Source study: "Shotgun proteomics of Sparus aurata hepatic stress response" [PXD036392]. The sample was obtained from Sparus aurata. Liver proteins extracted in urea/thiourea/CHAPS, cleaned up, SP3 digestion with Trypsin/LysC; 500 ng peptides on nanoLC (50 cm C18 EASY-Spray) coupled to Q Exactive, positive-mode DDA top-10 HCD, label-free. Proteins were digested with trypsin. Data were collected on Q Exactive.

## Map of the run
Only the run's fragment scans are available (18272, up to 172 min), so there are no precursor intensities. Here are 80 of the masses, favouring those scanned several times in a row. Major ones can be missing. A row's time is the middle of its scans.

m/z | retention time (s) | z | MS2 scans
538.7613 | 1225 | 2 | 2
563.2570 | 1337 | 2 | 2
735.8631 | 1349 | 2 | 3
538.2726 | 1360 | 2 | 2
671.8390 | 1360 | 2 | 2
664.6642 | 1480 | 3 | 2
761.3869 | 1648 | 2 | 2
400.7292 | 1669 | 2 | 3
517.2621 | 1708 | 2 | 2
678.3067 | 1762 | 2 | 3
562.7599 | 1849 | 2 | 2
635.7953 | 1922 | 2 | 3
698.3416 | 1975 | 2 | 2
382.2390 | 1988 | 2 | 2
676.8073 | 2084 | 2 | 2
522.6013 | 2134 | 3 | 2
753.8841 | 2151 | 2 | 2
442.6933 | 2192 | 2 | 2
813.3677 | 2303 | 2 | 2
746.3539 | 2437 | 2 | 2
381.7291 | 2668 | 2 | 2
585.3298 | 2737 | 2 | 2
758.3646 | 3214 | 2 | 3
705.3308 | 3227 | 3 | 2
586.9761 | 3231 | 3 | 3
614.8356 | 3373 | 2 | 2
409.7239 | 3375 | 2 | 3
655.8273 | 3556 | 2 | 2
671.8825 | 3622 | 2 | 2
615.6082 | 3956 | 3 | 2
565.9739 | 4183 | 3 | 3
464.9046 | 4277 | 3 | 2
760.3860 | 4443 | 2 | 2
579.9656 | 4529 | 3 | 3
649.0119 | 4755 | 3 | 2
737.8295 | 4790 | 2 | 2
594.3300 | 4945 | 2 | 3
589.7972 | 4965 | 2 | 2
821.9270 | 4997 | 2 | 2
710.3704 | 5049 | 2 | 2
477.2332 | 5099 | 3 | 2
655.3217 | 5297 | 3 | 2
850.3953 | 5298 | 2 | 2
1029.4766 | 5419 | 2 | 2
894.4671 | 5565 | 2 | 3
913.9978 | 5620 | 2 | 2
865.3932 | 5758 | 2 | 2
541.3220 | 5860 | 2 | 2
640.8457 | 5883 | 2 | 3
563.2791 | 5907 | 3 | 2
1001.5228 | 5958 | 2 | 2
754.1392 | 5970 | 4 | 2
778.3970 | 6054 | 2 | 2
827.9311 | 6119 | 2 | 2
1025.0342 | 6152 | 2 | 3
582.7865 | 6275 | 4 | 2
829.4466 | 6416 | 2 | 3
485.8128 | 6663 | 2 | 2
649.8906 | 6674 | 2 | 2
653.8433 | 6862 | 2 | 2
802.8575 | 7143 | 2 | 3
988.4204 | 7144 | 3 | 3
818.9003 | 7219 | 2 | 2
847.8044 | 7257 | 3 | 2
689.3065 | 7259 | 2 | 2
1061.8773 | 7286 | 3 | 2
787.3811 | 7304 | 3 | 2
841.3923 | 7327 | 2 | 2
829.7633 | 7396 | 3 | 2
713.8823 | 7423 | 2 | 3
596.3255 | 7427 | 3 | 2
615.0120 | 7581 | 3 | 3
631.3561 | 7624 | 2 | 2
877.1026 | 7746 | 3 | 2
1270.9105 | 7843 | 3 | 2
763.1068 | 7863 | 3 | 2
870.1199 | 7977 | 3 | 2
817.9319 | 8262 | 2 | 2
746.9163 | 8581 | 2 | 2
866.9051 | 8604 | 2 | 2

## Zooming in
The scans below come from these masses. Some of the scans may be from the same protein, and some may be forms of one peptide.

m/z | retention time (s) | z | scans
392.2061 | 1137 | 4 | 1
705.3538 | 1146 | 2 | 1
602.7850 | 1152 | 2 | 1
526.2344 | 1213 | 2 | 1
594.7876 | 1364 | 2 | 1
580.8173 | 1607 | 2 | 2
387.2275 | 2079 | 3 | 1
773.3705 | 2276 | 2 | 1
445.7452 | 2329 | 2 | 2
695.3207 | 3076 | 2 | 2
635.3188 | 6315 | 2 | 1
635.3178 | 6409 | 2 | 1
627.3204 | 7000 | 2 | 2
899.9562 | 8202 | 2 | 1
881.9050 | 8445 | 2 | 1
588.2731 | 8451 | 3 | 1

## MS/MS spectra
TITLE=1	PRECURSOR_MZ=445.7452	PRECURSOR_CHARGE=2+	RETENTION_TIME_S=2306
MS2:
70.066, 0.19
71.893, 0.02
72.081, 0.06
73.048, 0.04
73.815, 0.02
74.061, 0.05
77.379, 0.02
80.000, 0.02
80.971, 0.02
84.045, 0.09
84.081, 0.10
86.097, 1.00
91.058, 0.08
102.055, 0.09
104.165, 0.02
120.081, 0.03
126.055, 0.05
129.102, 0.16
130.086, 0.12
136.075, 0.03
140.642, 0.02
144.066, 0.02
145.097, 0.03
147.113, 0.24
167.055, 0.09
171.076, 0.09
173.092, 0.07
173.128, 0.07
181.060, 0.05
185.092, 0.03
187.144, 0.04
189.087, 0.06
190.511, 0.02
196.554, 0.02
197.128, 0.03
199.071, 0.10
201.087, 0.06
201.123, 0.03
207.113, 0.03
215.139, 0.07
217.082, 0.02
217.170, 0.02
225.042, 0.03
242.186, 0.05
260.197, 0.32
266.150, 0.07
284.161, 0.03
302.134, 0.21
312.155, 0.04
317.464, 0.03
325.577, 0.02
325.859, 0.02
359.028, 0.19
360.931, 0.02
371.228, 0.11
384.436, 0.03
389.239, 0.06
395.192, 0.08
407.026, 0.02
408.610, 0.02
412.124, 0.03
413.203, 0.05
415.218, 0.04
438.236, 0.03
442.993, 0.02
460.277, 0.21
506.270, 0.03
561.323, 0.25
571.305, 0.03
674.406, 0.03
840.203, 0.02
Fragment assignments: 147.113 (y1 +K), 260.197 (y2 +I), 389.239 (y3 +E), 460.277 (y4 +A), 561.323 (y5 +T), 674.406 (y6 +L), 217.082 (b2 +ES), 129.102 (y1-H2O), 130.086 (y1-NH3), 242.186 (y2-H2O), 371.228 (y3-H2O), 199.071 (b2-H2O), 312.155 (b3-H2O), 413.203 (b4-H2O), 102.055 (a1), 189.087 (a2), 145.097 (TA-CO internal), 173.092 (TA internal), 173.128 (SL-CO internal), 187.144 (LT-CO internal), 197.128 (LT-H2O internal), 201.087 (AE internal), 201.123 (SL internal), 215.139 (LT internal), 302.134 (TAE internal), 415.218 (LTAE internal), 74.061 (T immonium), 84.045 (E-H2O immonium), 84.081 (K-NH3 immonium), 86.097 (L/I immonium)
Interpretation: ESLTAEIK
Estimated confidence: 99%
Competing matches: n/a
Protein: Glutathione S-transferase rho (LOC115579343, A0A671U158)

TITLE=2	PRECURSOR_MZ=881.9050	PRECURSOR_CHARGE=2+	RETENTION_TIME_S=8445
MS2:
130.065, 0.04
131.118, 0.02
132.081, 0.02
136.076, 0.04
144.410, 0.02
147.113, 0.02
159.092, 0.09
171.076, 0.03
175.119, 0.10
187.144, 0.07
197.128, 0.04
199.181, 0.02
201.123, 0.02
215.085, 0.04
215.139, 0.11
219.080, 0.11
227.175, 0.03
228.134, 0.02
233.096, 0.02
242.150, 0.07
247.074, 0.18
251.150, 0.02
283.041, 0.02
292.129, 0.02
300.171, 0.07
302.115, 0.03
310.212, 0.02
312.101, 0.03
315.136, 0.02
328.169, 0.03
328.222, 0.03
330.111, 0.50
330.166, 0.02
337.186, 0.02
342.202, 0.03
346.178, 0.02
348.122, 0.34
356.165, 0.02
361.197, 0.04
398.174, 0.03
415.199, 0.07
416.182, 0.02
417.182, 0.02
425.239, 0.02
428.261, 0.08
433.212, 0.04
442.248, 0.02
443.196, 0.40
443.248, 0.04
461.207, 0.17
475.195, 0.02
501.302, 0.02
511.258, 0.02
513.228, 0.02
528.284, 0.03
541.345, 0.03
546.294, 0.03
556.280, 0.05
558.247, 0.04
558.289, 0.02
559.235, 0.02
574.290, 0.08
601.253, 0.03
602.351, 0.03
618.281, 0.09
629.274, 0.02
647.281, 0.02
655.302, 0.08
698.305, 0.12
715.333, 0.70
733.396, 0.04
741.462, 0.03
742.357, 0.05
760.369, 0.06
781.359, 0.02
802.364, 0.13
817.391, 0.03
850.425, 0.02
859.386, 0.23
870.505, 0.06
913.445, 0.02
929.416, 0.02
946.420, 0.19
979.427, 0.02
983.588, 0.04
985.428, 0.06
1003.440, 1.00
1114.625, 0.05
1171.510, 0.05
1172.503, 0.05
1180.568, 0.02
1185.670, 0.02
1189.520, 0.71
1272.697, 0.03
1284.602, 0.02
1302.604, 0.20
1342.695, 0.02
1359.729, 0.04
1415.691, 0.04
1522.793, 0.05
Fragment assignments: 175.119 (y1 +R), 361.197 (y2 +W), 618.281 (y4 +PC[+57.0215]), 715.333 (y5 +P), 802.364 (y6 +S), 859.386 (y7 +G), 946.420 (y8 +S), 1003.440 (y9 +G), 1189.520 (y10 +W), 1302.604 (y11 +L), 1415.691 (y12 +L), 247.074 (b2 +DM), 348.122 (b3 +T), 461.207 (b4 +L), 574.290 (b5 +L), 760.369 (b6 +W), 817.391 (b7 +G), 601.253 (y4-NH3), 698.305 (y5-NH3), 985.428 (y9-H2O), 1171.510 (y10-H2O), 1172.503 (y10-NH3), 1284.602 (y11-H2O), 330.111 (b3-H2O), 443.196 (b4-H2O), 556.280 (b5-H2O), 742.357 (b6-H2O), 219.080 (a2), 433.212 (a4), 546.294 (a5), 187.144 (TL-CO internal), 197.128 (TL-H2O internal), 199.181 (LL-CO internal), 215.085 (MT-H2O internal), 215.139 (TL internal), 227.175 (LL internal), 233.096 (MT internal), 300.171 (LW internal), 310.212 (TLL-H2O internal), 328.169 (MTL-H2O internal), 328.222 (TLL internal), 346.178 (MTL internal), 159.092 (W immonium)
Interpretation: DMTLLWGSGSPPC[+57.0215]WR
Estimated confidence: 99%
Competing matches: n/a
Protein: Glutathione S-transferase rho (LOC115579343, A0A671U158)

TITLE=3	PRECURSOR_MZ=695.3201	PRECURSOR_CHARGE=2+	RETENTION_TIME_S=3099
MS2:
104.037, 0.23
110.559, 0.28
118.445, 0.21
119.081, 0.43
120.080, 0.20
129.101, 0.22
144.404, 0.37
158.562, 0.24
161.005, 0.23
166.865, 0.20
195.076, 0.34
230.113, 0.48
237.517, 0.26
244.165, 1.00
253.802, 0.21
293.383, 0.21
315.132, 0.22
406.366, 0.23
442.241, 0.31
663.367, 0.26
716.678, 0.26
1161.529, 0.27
Fragment assignments: 244.165 (y2 +PK), 230.113 (b2 +TQ), 129.101 (y1-H2O), 120.080 (F immonium)
Interpretation: TQQFYYEADPK
Estimated confidence: 60%
Competing matches: n/a
Protein: Alpha-1,4 glucan phosphorylase (PYGL, A0A671WEA0), if the peptide is right

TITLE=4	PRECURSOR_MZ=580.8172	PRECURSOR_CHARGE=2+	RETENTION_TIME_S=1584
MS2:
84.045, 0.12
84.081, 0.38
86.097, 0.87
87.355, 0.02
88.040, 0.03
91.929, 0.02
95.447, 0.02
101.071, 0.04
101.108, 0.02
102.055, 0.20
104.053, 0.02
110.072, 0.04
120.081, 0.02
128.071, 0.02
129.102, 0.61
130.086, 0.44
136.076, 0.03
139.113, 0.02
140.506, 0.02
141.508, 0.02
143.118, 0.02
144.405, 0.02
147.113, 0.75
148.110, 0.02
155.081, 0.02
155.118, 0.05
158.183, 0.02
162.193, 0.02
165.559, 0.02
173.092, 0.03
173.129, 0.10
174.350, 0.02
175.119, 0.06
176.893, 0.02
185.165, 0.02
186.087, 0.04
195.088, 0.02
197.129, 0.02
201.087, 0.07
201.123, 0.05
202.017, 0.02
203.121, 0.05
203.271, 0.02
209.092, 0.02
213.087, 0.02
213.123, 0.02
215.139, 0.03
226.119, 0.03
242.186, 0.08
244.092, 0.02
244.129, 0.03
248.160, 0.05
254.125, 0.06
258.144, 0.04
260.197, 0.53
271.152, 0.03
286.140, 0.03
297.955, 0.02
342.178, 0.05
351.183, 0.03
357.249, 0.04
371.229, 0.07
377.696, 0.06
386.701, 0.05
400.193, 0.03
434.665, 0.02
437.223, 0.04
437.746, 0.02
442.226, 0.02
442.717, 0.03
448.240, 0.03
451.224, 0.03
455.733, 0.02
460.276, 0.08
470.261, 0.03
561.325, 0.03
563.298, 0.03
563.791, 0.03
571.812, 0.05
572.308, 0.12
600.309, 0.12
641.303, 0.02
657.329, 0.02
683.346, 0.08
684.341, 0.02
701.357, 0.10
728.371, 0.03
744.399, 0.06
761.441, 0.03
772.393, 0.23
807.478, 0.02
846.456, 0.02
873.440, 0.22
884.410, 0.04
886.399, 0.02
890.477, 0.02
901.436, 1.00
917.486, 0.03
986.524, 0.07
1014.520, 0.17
Compared with scan 1, this peptide measures about 270.14 Da heavier. The peaks in common include scan 1's y1, y2, y4 and y5.
Fragment assignments: 147.113 (y1 +K), 260.197 (y2 +I), 460.276 (y4 +AE), 561.325 (y5 +T), 761.441 (y7 +SL), 890.477 (y8 +E), 271.152 (b2 +NR), 400.193 (b3 +E), 600.309 (b5 +SL), 701.357 (b6 +T), 351.183 (b6++), 772.393 (b7 +A), 386.701 (b7++), 901.436 (b8 +E), 451.224 (b8++), 1014.520 (b9 +I), 129.102 (y1-H2O), 130.086 (y1-NH3), 242.186 (y2-H2O), 371.229 (y3-H2O), 254.125 (b2-NH3), 683.346 (b6-H2O), 342.178 (b6-H2O++), 377.696 (b7-H2O++), 884.410 (b8-NH3), 744.399 (a7), 873.440 (a8), 986.524 (a9), 571.812 (p-H2O++), 572.308 (p-NH3++), 155.081 (TA-H2O internal), 173.092 (TA internal), 173.129 (SL-CO internal), 197.129 (LT-H2O internal), 201.087 (AE internal), 201.123 (SL internal), 215.139 (LT internal), 84.045 (E-H2O immonium), 84.081 (K-NH3 immonium), 86.097 (L/I immonium), 101.108 (K immonium), 102.055 (E immonium)
Interpretation: NRESLTAEIK
Estimated confidence: 99%
Competing matches: n/a
Protein: Glutathione S-transferase rho (LOC115579343, A0A671U158)

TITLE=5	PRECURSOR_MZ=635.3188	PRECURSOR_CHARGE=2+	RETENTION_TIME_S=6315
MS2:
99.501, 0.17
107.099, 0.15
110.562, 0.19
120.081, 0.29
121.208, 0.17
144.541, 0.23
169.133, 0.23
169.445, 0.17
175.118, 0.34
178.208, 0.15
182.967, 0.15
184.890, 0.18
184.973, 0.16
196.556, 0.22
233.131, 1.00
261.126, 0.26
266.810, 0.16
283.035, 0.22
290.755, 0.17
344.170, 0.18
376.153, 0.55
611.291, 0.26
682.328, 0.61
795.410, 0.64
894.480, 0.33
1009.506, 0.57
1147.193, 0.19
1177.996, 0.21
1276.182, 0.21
Fragment assignments: 175.118 (y1 +R), 611.291 (y4 +YSW), 682.328 (y5 +A), 795.410 (y6 +I), 894.480 (y7 +V), 1009.506 (y8 +D), 261.126 (b2 +M[+15.9949]I), 376.153 (b3 +D), 344.170 (y2-NH3), 233.131 (a2)
Interpretation: M[+15.9949]IDVIAYSWR
Estimated confidence: 99%
Competing matches: n/a
Protein: Glutathione S-transferase rho (LOC115579343, A0A671U158)

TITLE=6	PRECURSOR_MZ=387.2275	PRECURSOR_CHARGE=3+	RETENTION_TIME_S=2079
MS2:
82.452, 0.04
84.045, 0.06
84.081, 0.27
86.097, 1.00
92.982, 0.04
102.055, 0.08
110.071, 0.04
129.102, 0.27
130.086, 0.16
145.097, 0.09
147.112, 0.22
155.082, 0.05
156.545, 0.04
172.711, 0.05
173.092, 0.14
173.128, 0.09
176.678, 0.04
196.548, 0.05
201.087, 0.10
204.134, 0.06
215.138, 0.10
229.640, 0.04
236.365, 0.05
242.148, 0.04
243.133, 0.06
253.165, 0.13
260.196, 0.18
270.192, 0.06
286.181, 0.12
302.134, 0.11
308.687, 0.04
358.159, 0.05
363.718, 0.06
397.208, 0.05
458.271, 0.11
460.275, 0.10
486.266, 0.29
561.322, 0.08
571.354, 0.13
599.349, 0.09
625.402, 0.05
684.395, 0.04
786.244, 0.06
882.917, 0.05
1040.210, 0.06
Compared with scan 1, the neutral mass is about 269.18 Da heavier. Shared peaks include scan 1's y1, y2, y4 and y5. Moved by the same mass: scan 1's b2 to 486.266 (b4 here).
Fragment assignments: 147.112 (y1 +K), 260.196 (y2 +I), 460.275 (y4 +AE), 561.322 (y5 +T), 270.192 (b2 +IR), 486.266 (b4 +ES), 599.349 (b5 +L), 129.102 (y1-H2O), 130.086 (y1-NH3), 253.165 (b2-NH3), 458.271 (a4), 571.354 (a5), 145.097 (TA-CO internal), 155.082 (TA-H2O internal), 173.092 (TA internal), 201.087 (AE internal), 215.138 (LT internal), 243.133 (EI internal), 302.134 (TAE internal), 84.045 (E-H2O immonium), 84.081 (K-NH3 immonium), 86.097 (L/I immonium), 102.055 (E immonium)
Interpretation: IRESLTAEIK
Estimated confidence: 99%
Competing matches: n/a
Protein: a variant or close relative of Glutathione S-transferase rho (LOC115579343, A0A671U158)

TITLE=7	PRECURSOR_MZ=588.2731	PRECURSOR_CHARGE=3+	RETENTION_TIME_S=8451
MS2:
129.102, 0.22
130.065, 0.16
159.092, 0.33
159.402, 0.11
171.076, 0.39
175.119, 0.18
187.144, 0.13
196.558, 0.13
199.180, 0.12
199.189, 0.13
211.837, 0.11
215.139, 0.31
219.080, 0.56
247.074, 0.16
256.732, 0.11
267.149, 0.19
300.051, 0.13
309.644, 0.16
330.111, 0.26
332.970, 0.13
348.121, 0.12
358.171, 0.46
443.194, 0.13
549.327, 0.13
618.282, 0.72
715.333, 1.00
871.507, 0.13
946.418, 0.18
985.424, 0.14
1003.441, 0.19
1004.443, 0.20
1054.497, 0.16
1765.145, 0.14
The same neutral mass as scan 2, in a different charge state and at about the same time. Recurring here: that scan's b2, b3, y1, y4, y5, y8 and y9.
Fragment assignments: 175.119 (y1 +R), 618.282 (y4 +PC[+57.0215]W), 309.644 (y4++), 715.333 (y5 +P), 358.171 (y5++), 946.418 (y8 +SGS), 1003.441 (y9 +G), 247.074 (b2 +DM), 348.121 (b3 +T), 985.424 (y9-H2O), 330.111 (b3-H2O), 443.194 (b4-H2O), 219.080 (a2), 187.144 (TL-CO internal), 215.139 (TL internal), 159.092 (W immonium), 1004.443 (y9 M+1)
Interpretation: DMTLLWGSGSPPC[+57.0215]WR
Estimated confidence: 99%
Competing matches: n/a
Protein: Glutathione S-transferase rho (LOC115579343, A0A671U158)

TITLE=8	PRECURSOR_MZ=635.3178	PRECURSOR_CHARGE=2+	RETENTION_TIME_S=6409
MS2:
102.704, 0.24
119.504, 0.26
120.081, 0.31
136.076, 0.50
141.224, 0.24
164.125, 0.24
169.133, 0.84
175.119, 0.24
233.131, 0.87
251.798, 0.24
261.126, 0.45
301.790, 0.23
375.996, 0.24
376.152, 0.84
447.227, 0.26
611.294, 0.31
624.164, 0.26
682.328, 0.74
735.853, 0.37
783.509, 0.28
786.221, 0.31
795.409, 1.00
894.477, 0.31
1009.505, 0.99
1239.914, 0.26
The same precursor as scan 5, but 2 min later. Recurring here: that scan's b2, b3, y1, y4, y5, y6, y7 and y8.
Fragment assignments: 175.119 (y1 +R), 611.294 (y4 +YSW), 682.328 (y5 +A), 795.409 (y6 +I), 894.477 (y7 +V), 1009.505 (y8 +D), 261.126 (b2 +M[+15.9949]I), 376.152 (b3 +D), 233.131 (a2), 136.076 (Y immonium)
Interpretation: M[+15.9949]IDVIAYSWR
Estimated confidence: 99%
Competing matches: n/a
Protein: Glutathione S-transferase rho (LOC115579343, A0A671U158)

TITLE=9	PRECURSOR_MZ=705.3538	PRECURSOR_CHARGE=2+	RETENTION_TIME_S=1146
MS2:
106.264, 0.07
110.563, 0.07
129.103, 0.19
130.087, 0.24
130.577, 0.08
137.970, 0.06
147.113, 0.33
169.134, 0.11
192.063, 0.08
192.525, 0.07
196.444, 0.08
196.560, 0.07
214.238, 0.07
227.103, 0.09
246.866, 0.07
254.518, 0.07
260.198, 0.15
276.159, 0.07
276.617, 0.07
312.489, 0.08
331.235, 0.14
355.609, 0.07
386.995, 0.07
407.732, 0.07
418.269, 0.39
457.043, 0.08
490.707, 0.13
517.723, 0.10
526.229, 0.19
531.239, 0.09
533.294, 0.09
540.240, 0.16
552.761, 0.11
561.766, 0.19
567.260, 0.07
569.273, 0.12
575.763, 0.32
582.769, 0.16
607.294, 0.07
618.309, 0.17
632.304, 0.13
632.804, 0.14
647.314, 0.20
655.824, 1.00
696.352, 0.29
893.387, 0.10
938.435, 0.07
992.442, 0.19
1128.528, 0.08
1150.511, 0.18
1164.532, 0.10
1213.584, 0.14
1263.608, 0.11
Fragment assignments: 147.113 (y1 +K), 260.198 (y2 +L), 331.235 (y3 +A), 418.269 (y4 +S), 533.294 (y5 +D), 1213.584 (y10), 607.294 (y10++), 655.824 (y11++ +P), 992.442 (b8), 540.240 (b9++ +S), 1150.511 (b10 +A), 575.763 (b10++), 1263.608 (b11 +L), 632.304 (b11++), 129.103 (y1-H2O), 130.087 (y1-NH3), 647.314 (y11-NH3++), 531.239 (b9-H2O++), 169.134 (a2), 696.352 (p-H2O++), 227.103 (PE internal), 632.804 (b11++ M+1)
Interpretation: VPEEERHDSALK
Estimated confidence: 99%
Competing matches: n/a
Protein: Glutathione S-transferase rho (LOC115579343, A0A671U158)

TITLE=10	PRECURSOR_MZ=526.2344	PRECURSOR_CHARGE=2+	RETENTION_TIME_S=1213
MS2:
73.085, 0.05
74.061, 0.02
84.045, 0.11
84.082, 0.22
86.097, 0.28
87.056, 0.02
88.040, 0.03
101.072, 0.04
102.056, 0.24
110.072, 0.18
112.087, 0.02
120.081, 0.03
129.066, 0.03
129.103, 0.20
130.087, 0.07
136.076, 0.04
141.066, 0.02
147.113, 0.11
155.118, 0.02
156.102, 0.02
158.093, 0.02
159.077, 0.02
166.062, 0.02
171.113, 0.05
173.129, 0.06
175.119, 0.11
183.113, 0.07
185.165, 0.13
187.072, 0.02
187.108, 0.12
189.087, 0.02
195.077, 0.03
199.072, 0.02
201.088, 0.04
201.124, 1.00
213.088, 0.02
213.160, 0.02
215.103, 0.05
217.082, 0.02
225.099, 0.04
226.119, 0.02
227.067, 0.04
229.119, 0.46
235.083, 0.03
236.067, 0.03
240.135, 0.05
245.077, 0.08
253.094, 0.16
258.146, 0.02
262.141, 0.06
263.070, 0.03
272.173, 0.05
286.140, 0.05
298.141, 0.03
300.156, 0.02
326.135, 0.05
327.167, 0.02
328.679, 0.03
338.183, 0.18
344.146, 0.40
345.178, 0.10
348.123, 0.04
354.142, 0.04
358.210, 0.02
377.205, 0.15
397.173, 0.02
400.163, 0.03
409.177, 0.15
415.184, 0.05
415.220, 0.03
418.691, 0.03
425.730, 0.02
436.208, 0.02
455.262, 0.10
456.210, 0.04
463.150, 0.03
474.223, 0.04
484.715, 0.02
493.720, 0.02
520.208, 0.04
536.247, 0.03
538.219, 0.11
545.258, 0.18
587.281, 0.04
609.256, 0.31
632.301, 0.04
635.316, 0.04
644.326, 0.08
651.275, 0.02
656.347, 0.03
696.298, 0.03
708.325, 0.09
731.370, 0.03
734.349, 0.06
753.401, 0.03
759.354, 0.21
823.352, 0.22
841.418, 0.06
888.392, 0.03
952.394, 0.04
Fragment assignments: 147.113 (y1 +K), 262.141 (y2 +D), 409.177 (y3 +M[+15.9949]), 538.219 (y4 +E), 609.256 (y5 +A), 708.325 (y6 +V), 823.352 (y7 +D), 952.394 (y8 +E), 229.119 (b2 +VE), 344.146 (b3 +D), 129.103 (y1-H2O), 130.087 (y1-NH3), 345.178 (y3-CH4SO), 474.223 (y4-CH4SO), 520.208 (y4-H2O), 545.258 (y5-CH4SO), 644.326 (y6-CH4SO), 759.354 (y7-CH4SO), 888.392 (y8-CH4SO), 326.135 (b3-H2O), 201.124 (a2), 286.140 (DVA internal), 300.156 (VAE internal), 348.123 (AEM[+15.9949] internal), 415.184 (EDVA internal), 463.150 (AEM[+15.9949]D internal), 84.045 (E-H2O immonium), 84.082 (K-NH3 immonium), 88.040 (D immonium), 102.056 (E immonium)
Interpretation: VEDVAEM[+15.9949]DK
Estimated confidence: 99%
Competing matches: n/a
Protein: Alpha-1,4 glucan phosphorylase (PYGL, A0A671WEA0)

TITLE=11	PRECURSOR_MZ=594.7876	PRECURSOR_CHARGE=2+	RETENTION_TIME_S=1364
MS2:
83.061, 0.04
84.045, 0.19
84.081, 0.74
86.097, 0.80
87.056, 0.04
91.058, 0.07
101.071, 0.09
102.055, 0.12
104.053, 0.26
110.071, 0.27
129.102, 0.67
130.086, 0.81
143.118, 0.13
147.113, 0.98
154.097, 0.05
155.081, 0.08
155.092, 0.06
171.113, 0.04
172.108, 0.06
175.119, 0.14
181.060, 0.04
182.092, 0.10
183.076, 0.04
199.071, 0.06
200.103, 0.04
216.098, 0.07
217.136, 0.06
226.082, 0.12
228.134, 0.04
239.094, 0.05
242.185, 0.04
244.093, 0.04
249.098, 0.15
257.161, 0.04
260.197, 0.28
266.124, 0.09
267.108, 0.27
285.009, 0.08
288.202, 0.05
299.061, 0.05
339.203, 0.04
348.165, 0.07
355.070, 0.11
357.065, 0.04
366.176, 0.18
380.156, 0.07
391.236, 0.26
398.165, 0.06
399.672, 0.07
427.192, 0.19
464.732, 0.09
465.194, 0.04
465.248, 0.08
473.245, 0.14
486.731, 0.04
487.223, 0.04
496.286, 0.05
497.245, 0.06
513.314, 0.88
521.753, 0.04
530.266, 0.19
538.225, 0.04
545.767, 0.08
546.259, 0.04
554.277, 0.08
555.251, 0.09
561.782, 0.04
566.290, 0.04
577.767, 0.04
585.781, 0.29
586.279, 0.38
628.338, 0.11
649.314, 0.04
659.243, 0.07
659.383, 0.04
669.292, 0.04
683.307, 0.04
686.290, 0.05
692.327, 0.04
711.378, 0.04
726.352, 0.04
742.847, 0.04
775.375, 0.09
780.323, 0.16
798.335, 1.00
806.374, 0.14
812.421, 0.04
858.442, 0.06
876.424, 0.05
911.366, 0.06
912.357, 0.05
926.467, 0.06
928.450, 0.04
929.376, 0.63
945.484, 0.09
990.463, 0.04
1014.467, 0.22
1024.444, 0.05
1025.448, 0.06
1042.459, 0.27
Fragment assignments: 147.113 (y1 +K), 260.197 (y2 +I), 391.236 (y3 +M), 692.327 (y6 +GED), 945.484 (y8 +PR), 473.245 (y8++), 530.266 (y9++ +N), 244.093 (b2 +EN), 497.245 (b4 +PR), 683.307 (b6 +GE), 798.335 (b7 +D), 399.672 (b7++), 929.376 (b8 +M), 465.194 (b8++), 1042.459 (b9 +I), 129.102 (y1-H2O), 130.086 (y1-NH3), 242.185 (y2-H2O), 928.450 (y8-NH3), 464.732 (y8-NH3++), 521.753 (y9-NH3++), 226.082 (b2-H2O), 780.323 (b7-H2O), 911.366 (b8-H2O), 912.357 (b8-NH3), 1024.444 (b9-H2O), 102.055 (a1), 216.098 (a2), 1014.467 (a9), 585.781 (p-H2O++), 586.279 (p-NH3++), 555.251 (PRGED internal), 686.290 (PRGEDM internal), 84.045 (E-H2O immonium), 84.081 (K-NH3 immonium), 86.097 (L/I immonium), 87.056 (N immonium), 104.053 (M immonium), 1025.448 (b9-H2O M+1)
Interpretation: ENPRGEDMIK
Estimated confidence: 75%
Competing matches: n/a

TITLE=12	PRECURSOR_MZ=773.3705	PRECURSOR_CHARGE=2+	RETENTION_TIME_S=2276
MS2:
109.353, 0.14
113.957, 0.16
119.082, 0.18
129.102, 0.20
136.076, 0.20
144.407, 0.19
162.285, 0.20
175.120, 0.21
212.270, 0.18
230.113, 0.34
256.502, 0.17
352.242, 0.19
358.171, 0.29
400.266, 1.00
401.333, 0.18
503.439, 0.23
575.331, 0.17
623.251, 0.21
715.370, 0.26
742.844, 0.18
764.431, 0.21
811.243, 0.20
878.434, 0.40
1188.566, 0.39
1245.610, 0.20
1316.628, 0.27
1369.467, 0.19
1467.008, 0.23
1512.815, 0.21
Fragment assignments: 175.120 (y1 +R), 400.266 (y3 +PK), 715.370 (y6 +EAD), 878.434 (y7 +Y), 1188.566 (y9 +FY), 1316.628 (y10 +Q), 230.113 (b2 +TQ), 358.171 (b3 +Q), 136.076 (Y immonium)
Interpretation: TQQFYYEADPKR
Estimated confidence: 99%
Competing matches: n/a
Protein: Alpha-1,4 glucan phosphorylase (PYGL, A0A671WEA0)

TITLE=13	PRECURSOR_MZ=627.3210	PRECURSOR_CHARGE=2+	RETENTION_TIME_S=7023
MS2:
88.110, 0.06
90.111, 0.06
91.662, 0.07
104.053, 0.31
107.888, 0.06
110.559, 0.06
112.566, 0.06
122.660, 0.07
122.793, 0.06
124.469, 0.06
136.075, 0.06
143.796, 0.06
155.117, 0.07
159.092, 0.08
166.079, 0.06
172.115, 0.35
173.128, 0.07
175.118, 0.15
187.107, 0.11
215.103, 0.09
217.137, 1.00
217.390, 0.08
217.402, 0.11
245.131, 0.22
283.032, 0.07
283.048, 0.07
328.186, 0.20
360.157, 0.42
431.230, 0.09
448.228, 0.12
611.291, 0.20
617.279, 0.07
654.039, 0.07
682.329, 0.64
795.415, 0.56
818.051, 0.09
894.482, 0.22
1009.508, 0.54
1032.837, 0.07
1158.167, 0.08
Relative to scan 8, the neutral mass is about 15.99 Da lighter. Shared peaks include that scan's y1, y4, y5, y6, y7 and y8. Shifted by that mass: scan 8's b2 to 245.131, b3 to 360.157.
Fragment assignments: 175.118 (y1 +R), 448.228 (y3 +SW), 611.291 (y4 +Y), 682.329 (y5 +A), 795.415 (y6 +I), 894.482 (y7 +V), 1009.508 (y8 +D), 245.131 (b2 +MI), 360.157 (b3 +D), 217.137 (a2), 187.107 (DV-CO internal), 215.103 (DV internal), 328.186 (IDV internal), 104.053 (M immonium), 136.075 (Y immonium), 159.092 (W immonium)
Interpretation: MIDVIAYSWR
Estimated confidence: 99%
Competing matches: n/a
Protein: Glutathione S-transferase rho (LOC115579343, A0A671U158)

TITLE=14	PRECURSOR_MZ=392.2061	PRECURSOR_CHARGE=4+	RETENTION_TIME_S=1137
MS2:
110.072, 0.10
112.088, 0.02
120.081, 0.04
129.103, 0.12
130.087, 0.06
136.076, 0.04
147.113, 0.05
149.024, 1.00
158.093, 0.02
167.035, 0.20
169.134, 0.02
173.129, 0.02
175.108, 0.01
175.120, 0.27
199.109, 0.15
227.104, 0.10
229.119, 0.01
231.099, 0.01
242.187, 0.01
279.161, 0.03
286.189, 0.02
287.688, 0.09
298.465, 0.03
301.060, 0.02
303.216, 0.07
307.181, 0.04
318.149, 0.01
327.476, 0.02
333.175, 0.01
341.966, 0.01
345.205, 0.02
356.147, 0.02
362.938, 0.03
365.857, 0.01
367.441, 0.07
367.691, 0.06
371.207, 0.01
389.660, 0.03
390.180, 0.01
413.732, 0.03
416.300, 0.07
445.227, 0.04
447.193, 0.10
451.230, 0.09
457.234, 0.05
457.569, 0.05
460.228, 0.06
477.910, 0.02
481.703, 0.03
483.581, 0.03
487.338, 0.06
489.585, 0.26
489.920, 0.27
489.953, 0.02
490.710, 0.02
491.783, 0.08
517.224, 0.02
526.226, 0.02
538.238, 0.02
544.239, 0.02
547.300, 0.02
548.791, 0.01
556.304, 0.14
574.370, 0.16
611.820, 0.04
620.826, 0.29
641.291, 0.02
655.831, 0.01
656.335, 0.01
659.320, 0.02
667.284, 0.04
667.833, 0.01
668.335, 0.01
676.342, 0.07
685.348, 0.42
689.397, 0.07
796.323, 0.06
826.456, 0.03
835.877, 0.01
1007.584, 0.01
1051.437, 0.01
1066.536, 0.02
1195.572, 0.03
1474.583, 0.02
Compared with scan 9, this peptide measures about 156.10 Da heavier. Shifted by that mass: that scan's y1 to 303.216 (y2 here), y2 to 416.300 (y3 here), y3 to 487.338 (y4 here), y4 to 574.370 (y5 here), y5 to 689.397 (y6 here).
Fragment assignments: 175.120 (y1 +R), 303.216 (y2 +K), 416.300 (y3 +L), 487.338 (y4 +A), 574.370 (y5 +S), 287.688 (y5++), 689.397 (y6 +D), 345.205 (y6++), 826.456 (y7 +H), 413.732 (y7++), 491.783 (y8++ +R), 556.304 (y9++ +E), 371.207 (y9+++), 620.826 (y10++ +E), 685.348 (y11++ +E), 457.234 (y11+++), 489.585 (y12+++ +P), 367.441 (y12++++), 158.093 (y1-NH3), 286.189 (y2-NH3), 547.300 (y9-H2O++), 611.820 (y10-H2O++), 676.342 (y11-H2O++), 169.134 (a2), 199.109 (PE-CO internal), 227.104 (PE internal), 242.187 (LK internal), 356.147 (PEE internal), 538.238 (ERHD internal), 544.239 (EEER internal), 641.291 (PEEER internal), 110.072 (H immonium), 112.088 (R-NH3 immonium), 367.691 (y12++++ M+1), 457.569 (y11+++ M+1), 489.920 (y12+++ M+1)
Interpretation: VPEEERHDSALKR
Estimated confidence: 99%
Competing matches: n/a
Protein: Glutathione S-transferase rho (LOC115579343, A0A671U158)

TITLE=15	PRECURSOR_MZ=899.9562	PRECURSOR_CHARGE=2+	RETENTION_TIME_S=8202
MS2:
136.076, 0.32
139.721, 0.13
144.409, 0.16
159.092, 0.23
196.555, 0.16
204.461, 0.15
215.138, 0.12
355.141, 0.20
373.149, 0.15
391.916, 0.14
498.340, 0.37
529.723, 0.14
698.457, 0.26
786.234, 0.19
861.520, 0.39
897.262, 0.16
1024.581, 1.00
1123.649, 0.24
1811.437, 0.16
Fragment assignments: 498.340 (y4), 698.457 (y6 +TV), 861.520 (y7 +Y), 1024.581 (y8 +Y), 1123.649 (y9 +V), 373.149 (b3 +EGW), 355.141 (b3-H2O), 136.076 (Y immonium), 159.092 (W immonium)
Interpretation: EGWDSTVYYTVPLIR
Estimated confidence: 90%
Competing matches: n/a
Protein: Nipsnap homolog 1 (C. elegans) (NIPSNAP1, A0A671XKU5)

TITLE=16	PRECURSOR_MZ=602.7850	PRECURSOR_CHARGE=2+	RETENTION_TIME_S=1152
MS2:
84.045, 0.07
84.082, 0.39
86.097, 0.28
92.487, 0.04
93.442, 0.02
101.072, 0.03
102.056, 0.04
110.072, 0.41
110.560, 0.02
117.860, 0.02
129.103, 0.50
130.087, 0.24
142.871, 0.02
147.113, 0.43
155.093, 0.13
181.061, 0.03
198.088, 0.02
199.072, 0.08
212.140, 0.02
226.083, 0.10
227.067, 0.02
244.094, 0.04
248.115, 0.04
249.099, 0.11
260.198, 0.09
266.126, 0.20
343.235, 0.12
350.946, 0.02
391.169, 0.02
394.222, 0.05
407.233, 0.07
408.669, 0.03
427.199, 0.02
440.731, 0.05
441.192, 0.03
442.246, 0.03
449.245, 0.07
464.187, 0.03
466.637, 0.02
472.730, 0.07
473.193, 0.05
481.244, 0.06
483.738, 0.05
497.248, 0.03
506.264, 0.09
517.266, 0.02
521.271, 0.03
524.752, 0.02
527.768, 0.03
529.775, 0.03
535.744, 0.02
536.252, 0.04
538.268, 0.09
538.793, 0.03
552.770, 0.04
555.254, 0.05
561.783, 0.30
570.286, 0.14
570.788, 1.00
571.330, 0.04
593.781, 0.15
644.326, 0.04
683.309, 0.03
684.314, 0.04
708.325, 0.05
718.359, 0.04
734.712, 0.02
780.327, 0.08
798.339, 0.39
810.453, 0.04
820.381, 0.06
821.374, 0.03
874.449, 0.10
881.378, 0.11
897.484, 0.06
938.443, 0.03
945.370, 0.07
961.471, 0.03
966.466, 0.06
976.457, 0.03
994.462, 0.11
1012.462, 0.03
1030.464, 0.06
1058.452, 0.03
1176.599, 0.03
Fragment assignments: 147.113 (y1 +K), 260.198 (y2 +I), 407.233 (y3 +M[+15.9949]), 708.325 (y6 +GED), 961.471 (y8 +PR), 481.244 (y8++), 538.268 (y9++ +N), 244.094 (b2 +EN), 497.248 (b4 +PR), 683.309 (b6 +GE), 798.339 (b7 +D), 945.370 (b8 +M[+15.9949]), 473.193 (b8++), 1058.452 (b9 +I), 129.103 (y1-H2O), 130.087 (y1-NH3), 343.235 (y3-CH4SO), 644.326 (y6-CH4SO), 897.484 (y8-CH4SO), 449.245 (y8-CH4SO++), 472.730 (y8-NH3++), 506.264 (y9-CH4SO++), 226.083 (b2-H2O), 227.067 (b2-NH3), 536.252 (b5-H2O), 780.327 (b7-H2O), 881.378 (b8-CH4SO), 464.187 (b8-H2O++), 994.462 (b9-CH4SO), 102.056 (a1), 1030.464 (a9), 570.788 (p-CH4SO++), 593.781 (p-H2O++), 555.254 (PRGED internal), 84.045 (E-H2O immonium), 84.082 (K-NH3 immonium), 86.097 (L/I immonium)
Interpretation: ENPRGEDM[+15.9949]IK
Estimated confidence: 45%
Competing matches: ENPRGEDIM[+15.9949]K (30%)

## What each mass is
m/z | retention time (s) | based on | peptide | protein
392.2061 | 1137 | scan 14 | VPEEERHDSALKR | Glutathione S-transferase rho (A0A671U158)
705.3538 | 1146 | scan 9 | VPEEERHDSALK | Glutathione S-transferase rho (A0A671U158)
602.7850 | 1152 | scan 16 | ENPRGEDM[+15.9949]IK (only a guess) | -
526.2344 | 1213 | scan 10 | VEDVAEM[+15.9949]DK | PYGL
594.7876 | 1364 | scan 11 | ENPRGEDMIK (uncertain) | -
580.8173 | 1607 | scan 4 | NRESLTAEIK | Glutathione S-transferase rho (A0A671U158)
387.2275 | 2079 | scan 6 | IRESLTAEIK | a variant or close relative of Glutathione S-transferase rho (A0A671U158)
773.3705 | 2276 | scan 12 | TQQFYYEADPKR | PYGL
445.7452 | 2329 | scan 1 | ESLTAEIK | Glutathione S-transferase rho (A0A671U158)
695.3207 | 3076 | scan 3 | TQQFYYEADPK (uncertain) | PYGL, if the peptide is right
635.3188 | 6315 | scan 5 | M[+15.9949]IDVIAYSWR | Glutathione S-transferase rho (A0A671U158)
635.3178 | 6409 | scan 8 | M[+15.9949]IDVIAYSWR | Glutathione S-transferase rho (A0A671U158)
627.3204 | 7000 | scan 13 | MIDVIAYSWR | Glutathione S-transferase rho (A0A671U158)
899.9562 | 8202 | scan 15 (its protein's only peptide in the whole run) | EGWDSTVYYTVPLIR | NIPSNAP1 (rests on one peptide)
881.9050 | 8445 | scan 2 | DMTLLWGSGSPPC[+57.0215]WR | Glutathione S-transferase rho (A0A671U158)
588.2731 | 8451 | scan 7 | DMTLLWGSGSPPC[+57.0215]WR | Glutathione S-transferase rho (A0A671U158)

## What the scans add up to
- Scans 1, 2, 4, 5, 6, 7, 8, 9, 13 and 14: 7 peptides of Glutathione S-transferase rho (LOC115579343, A0A671U158) or of its close relatives.
- Scans 10 and 12: 2 peptides of Alpha-1,4 glucan phosphorylase (PYGL, A0A671WEA0). These scans cover residues 71-82 and 714-722 of its 853 residues. Scan 3 may belong here too.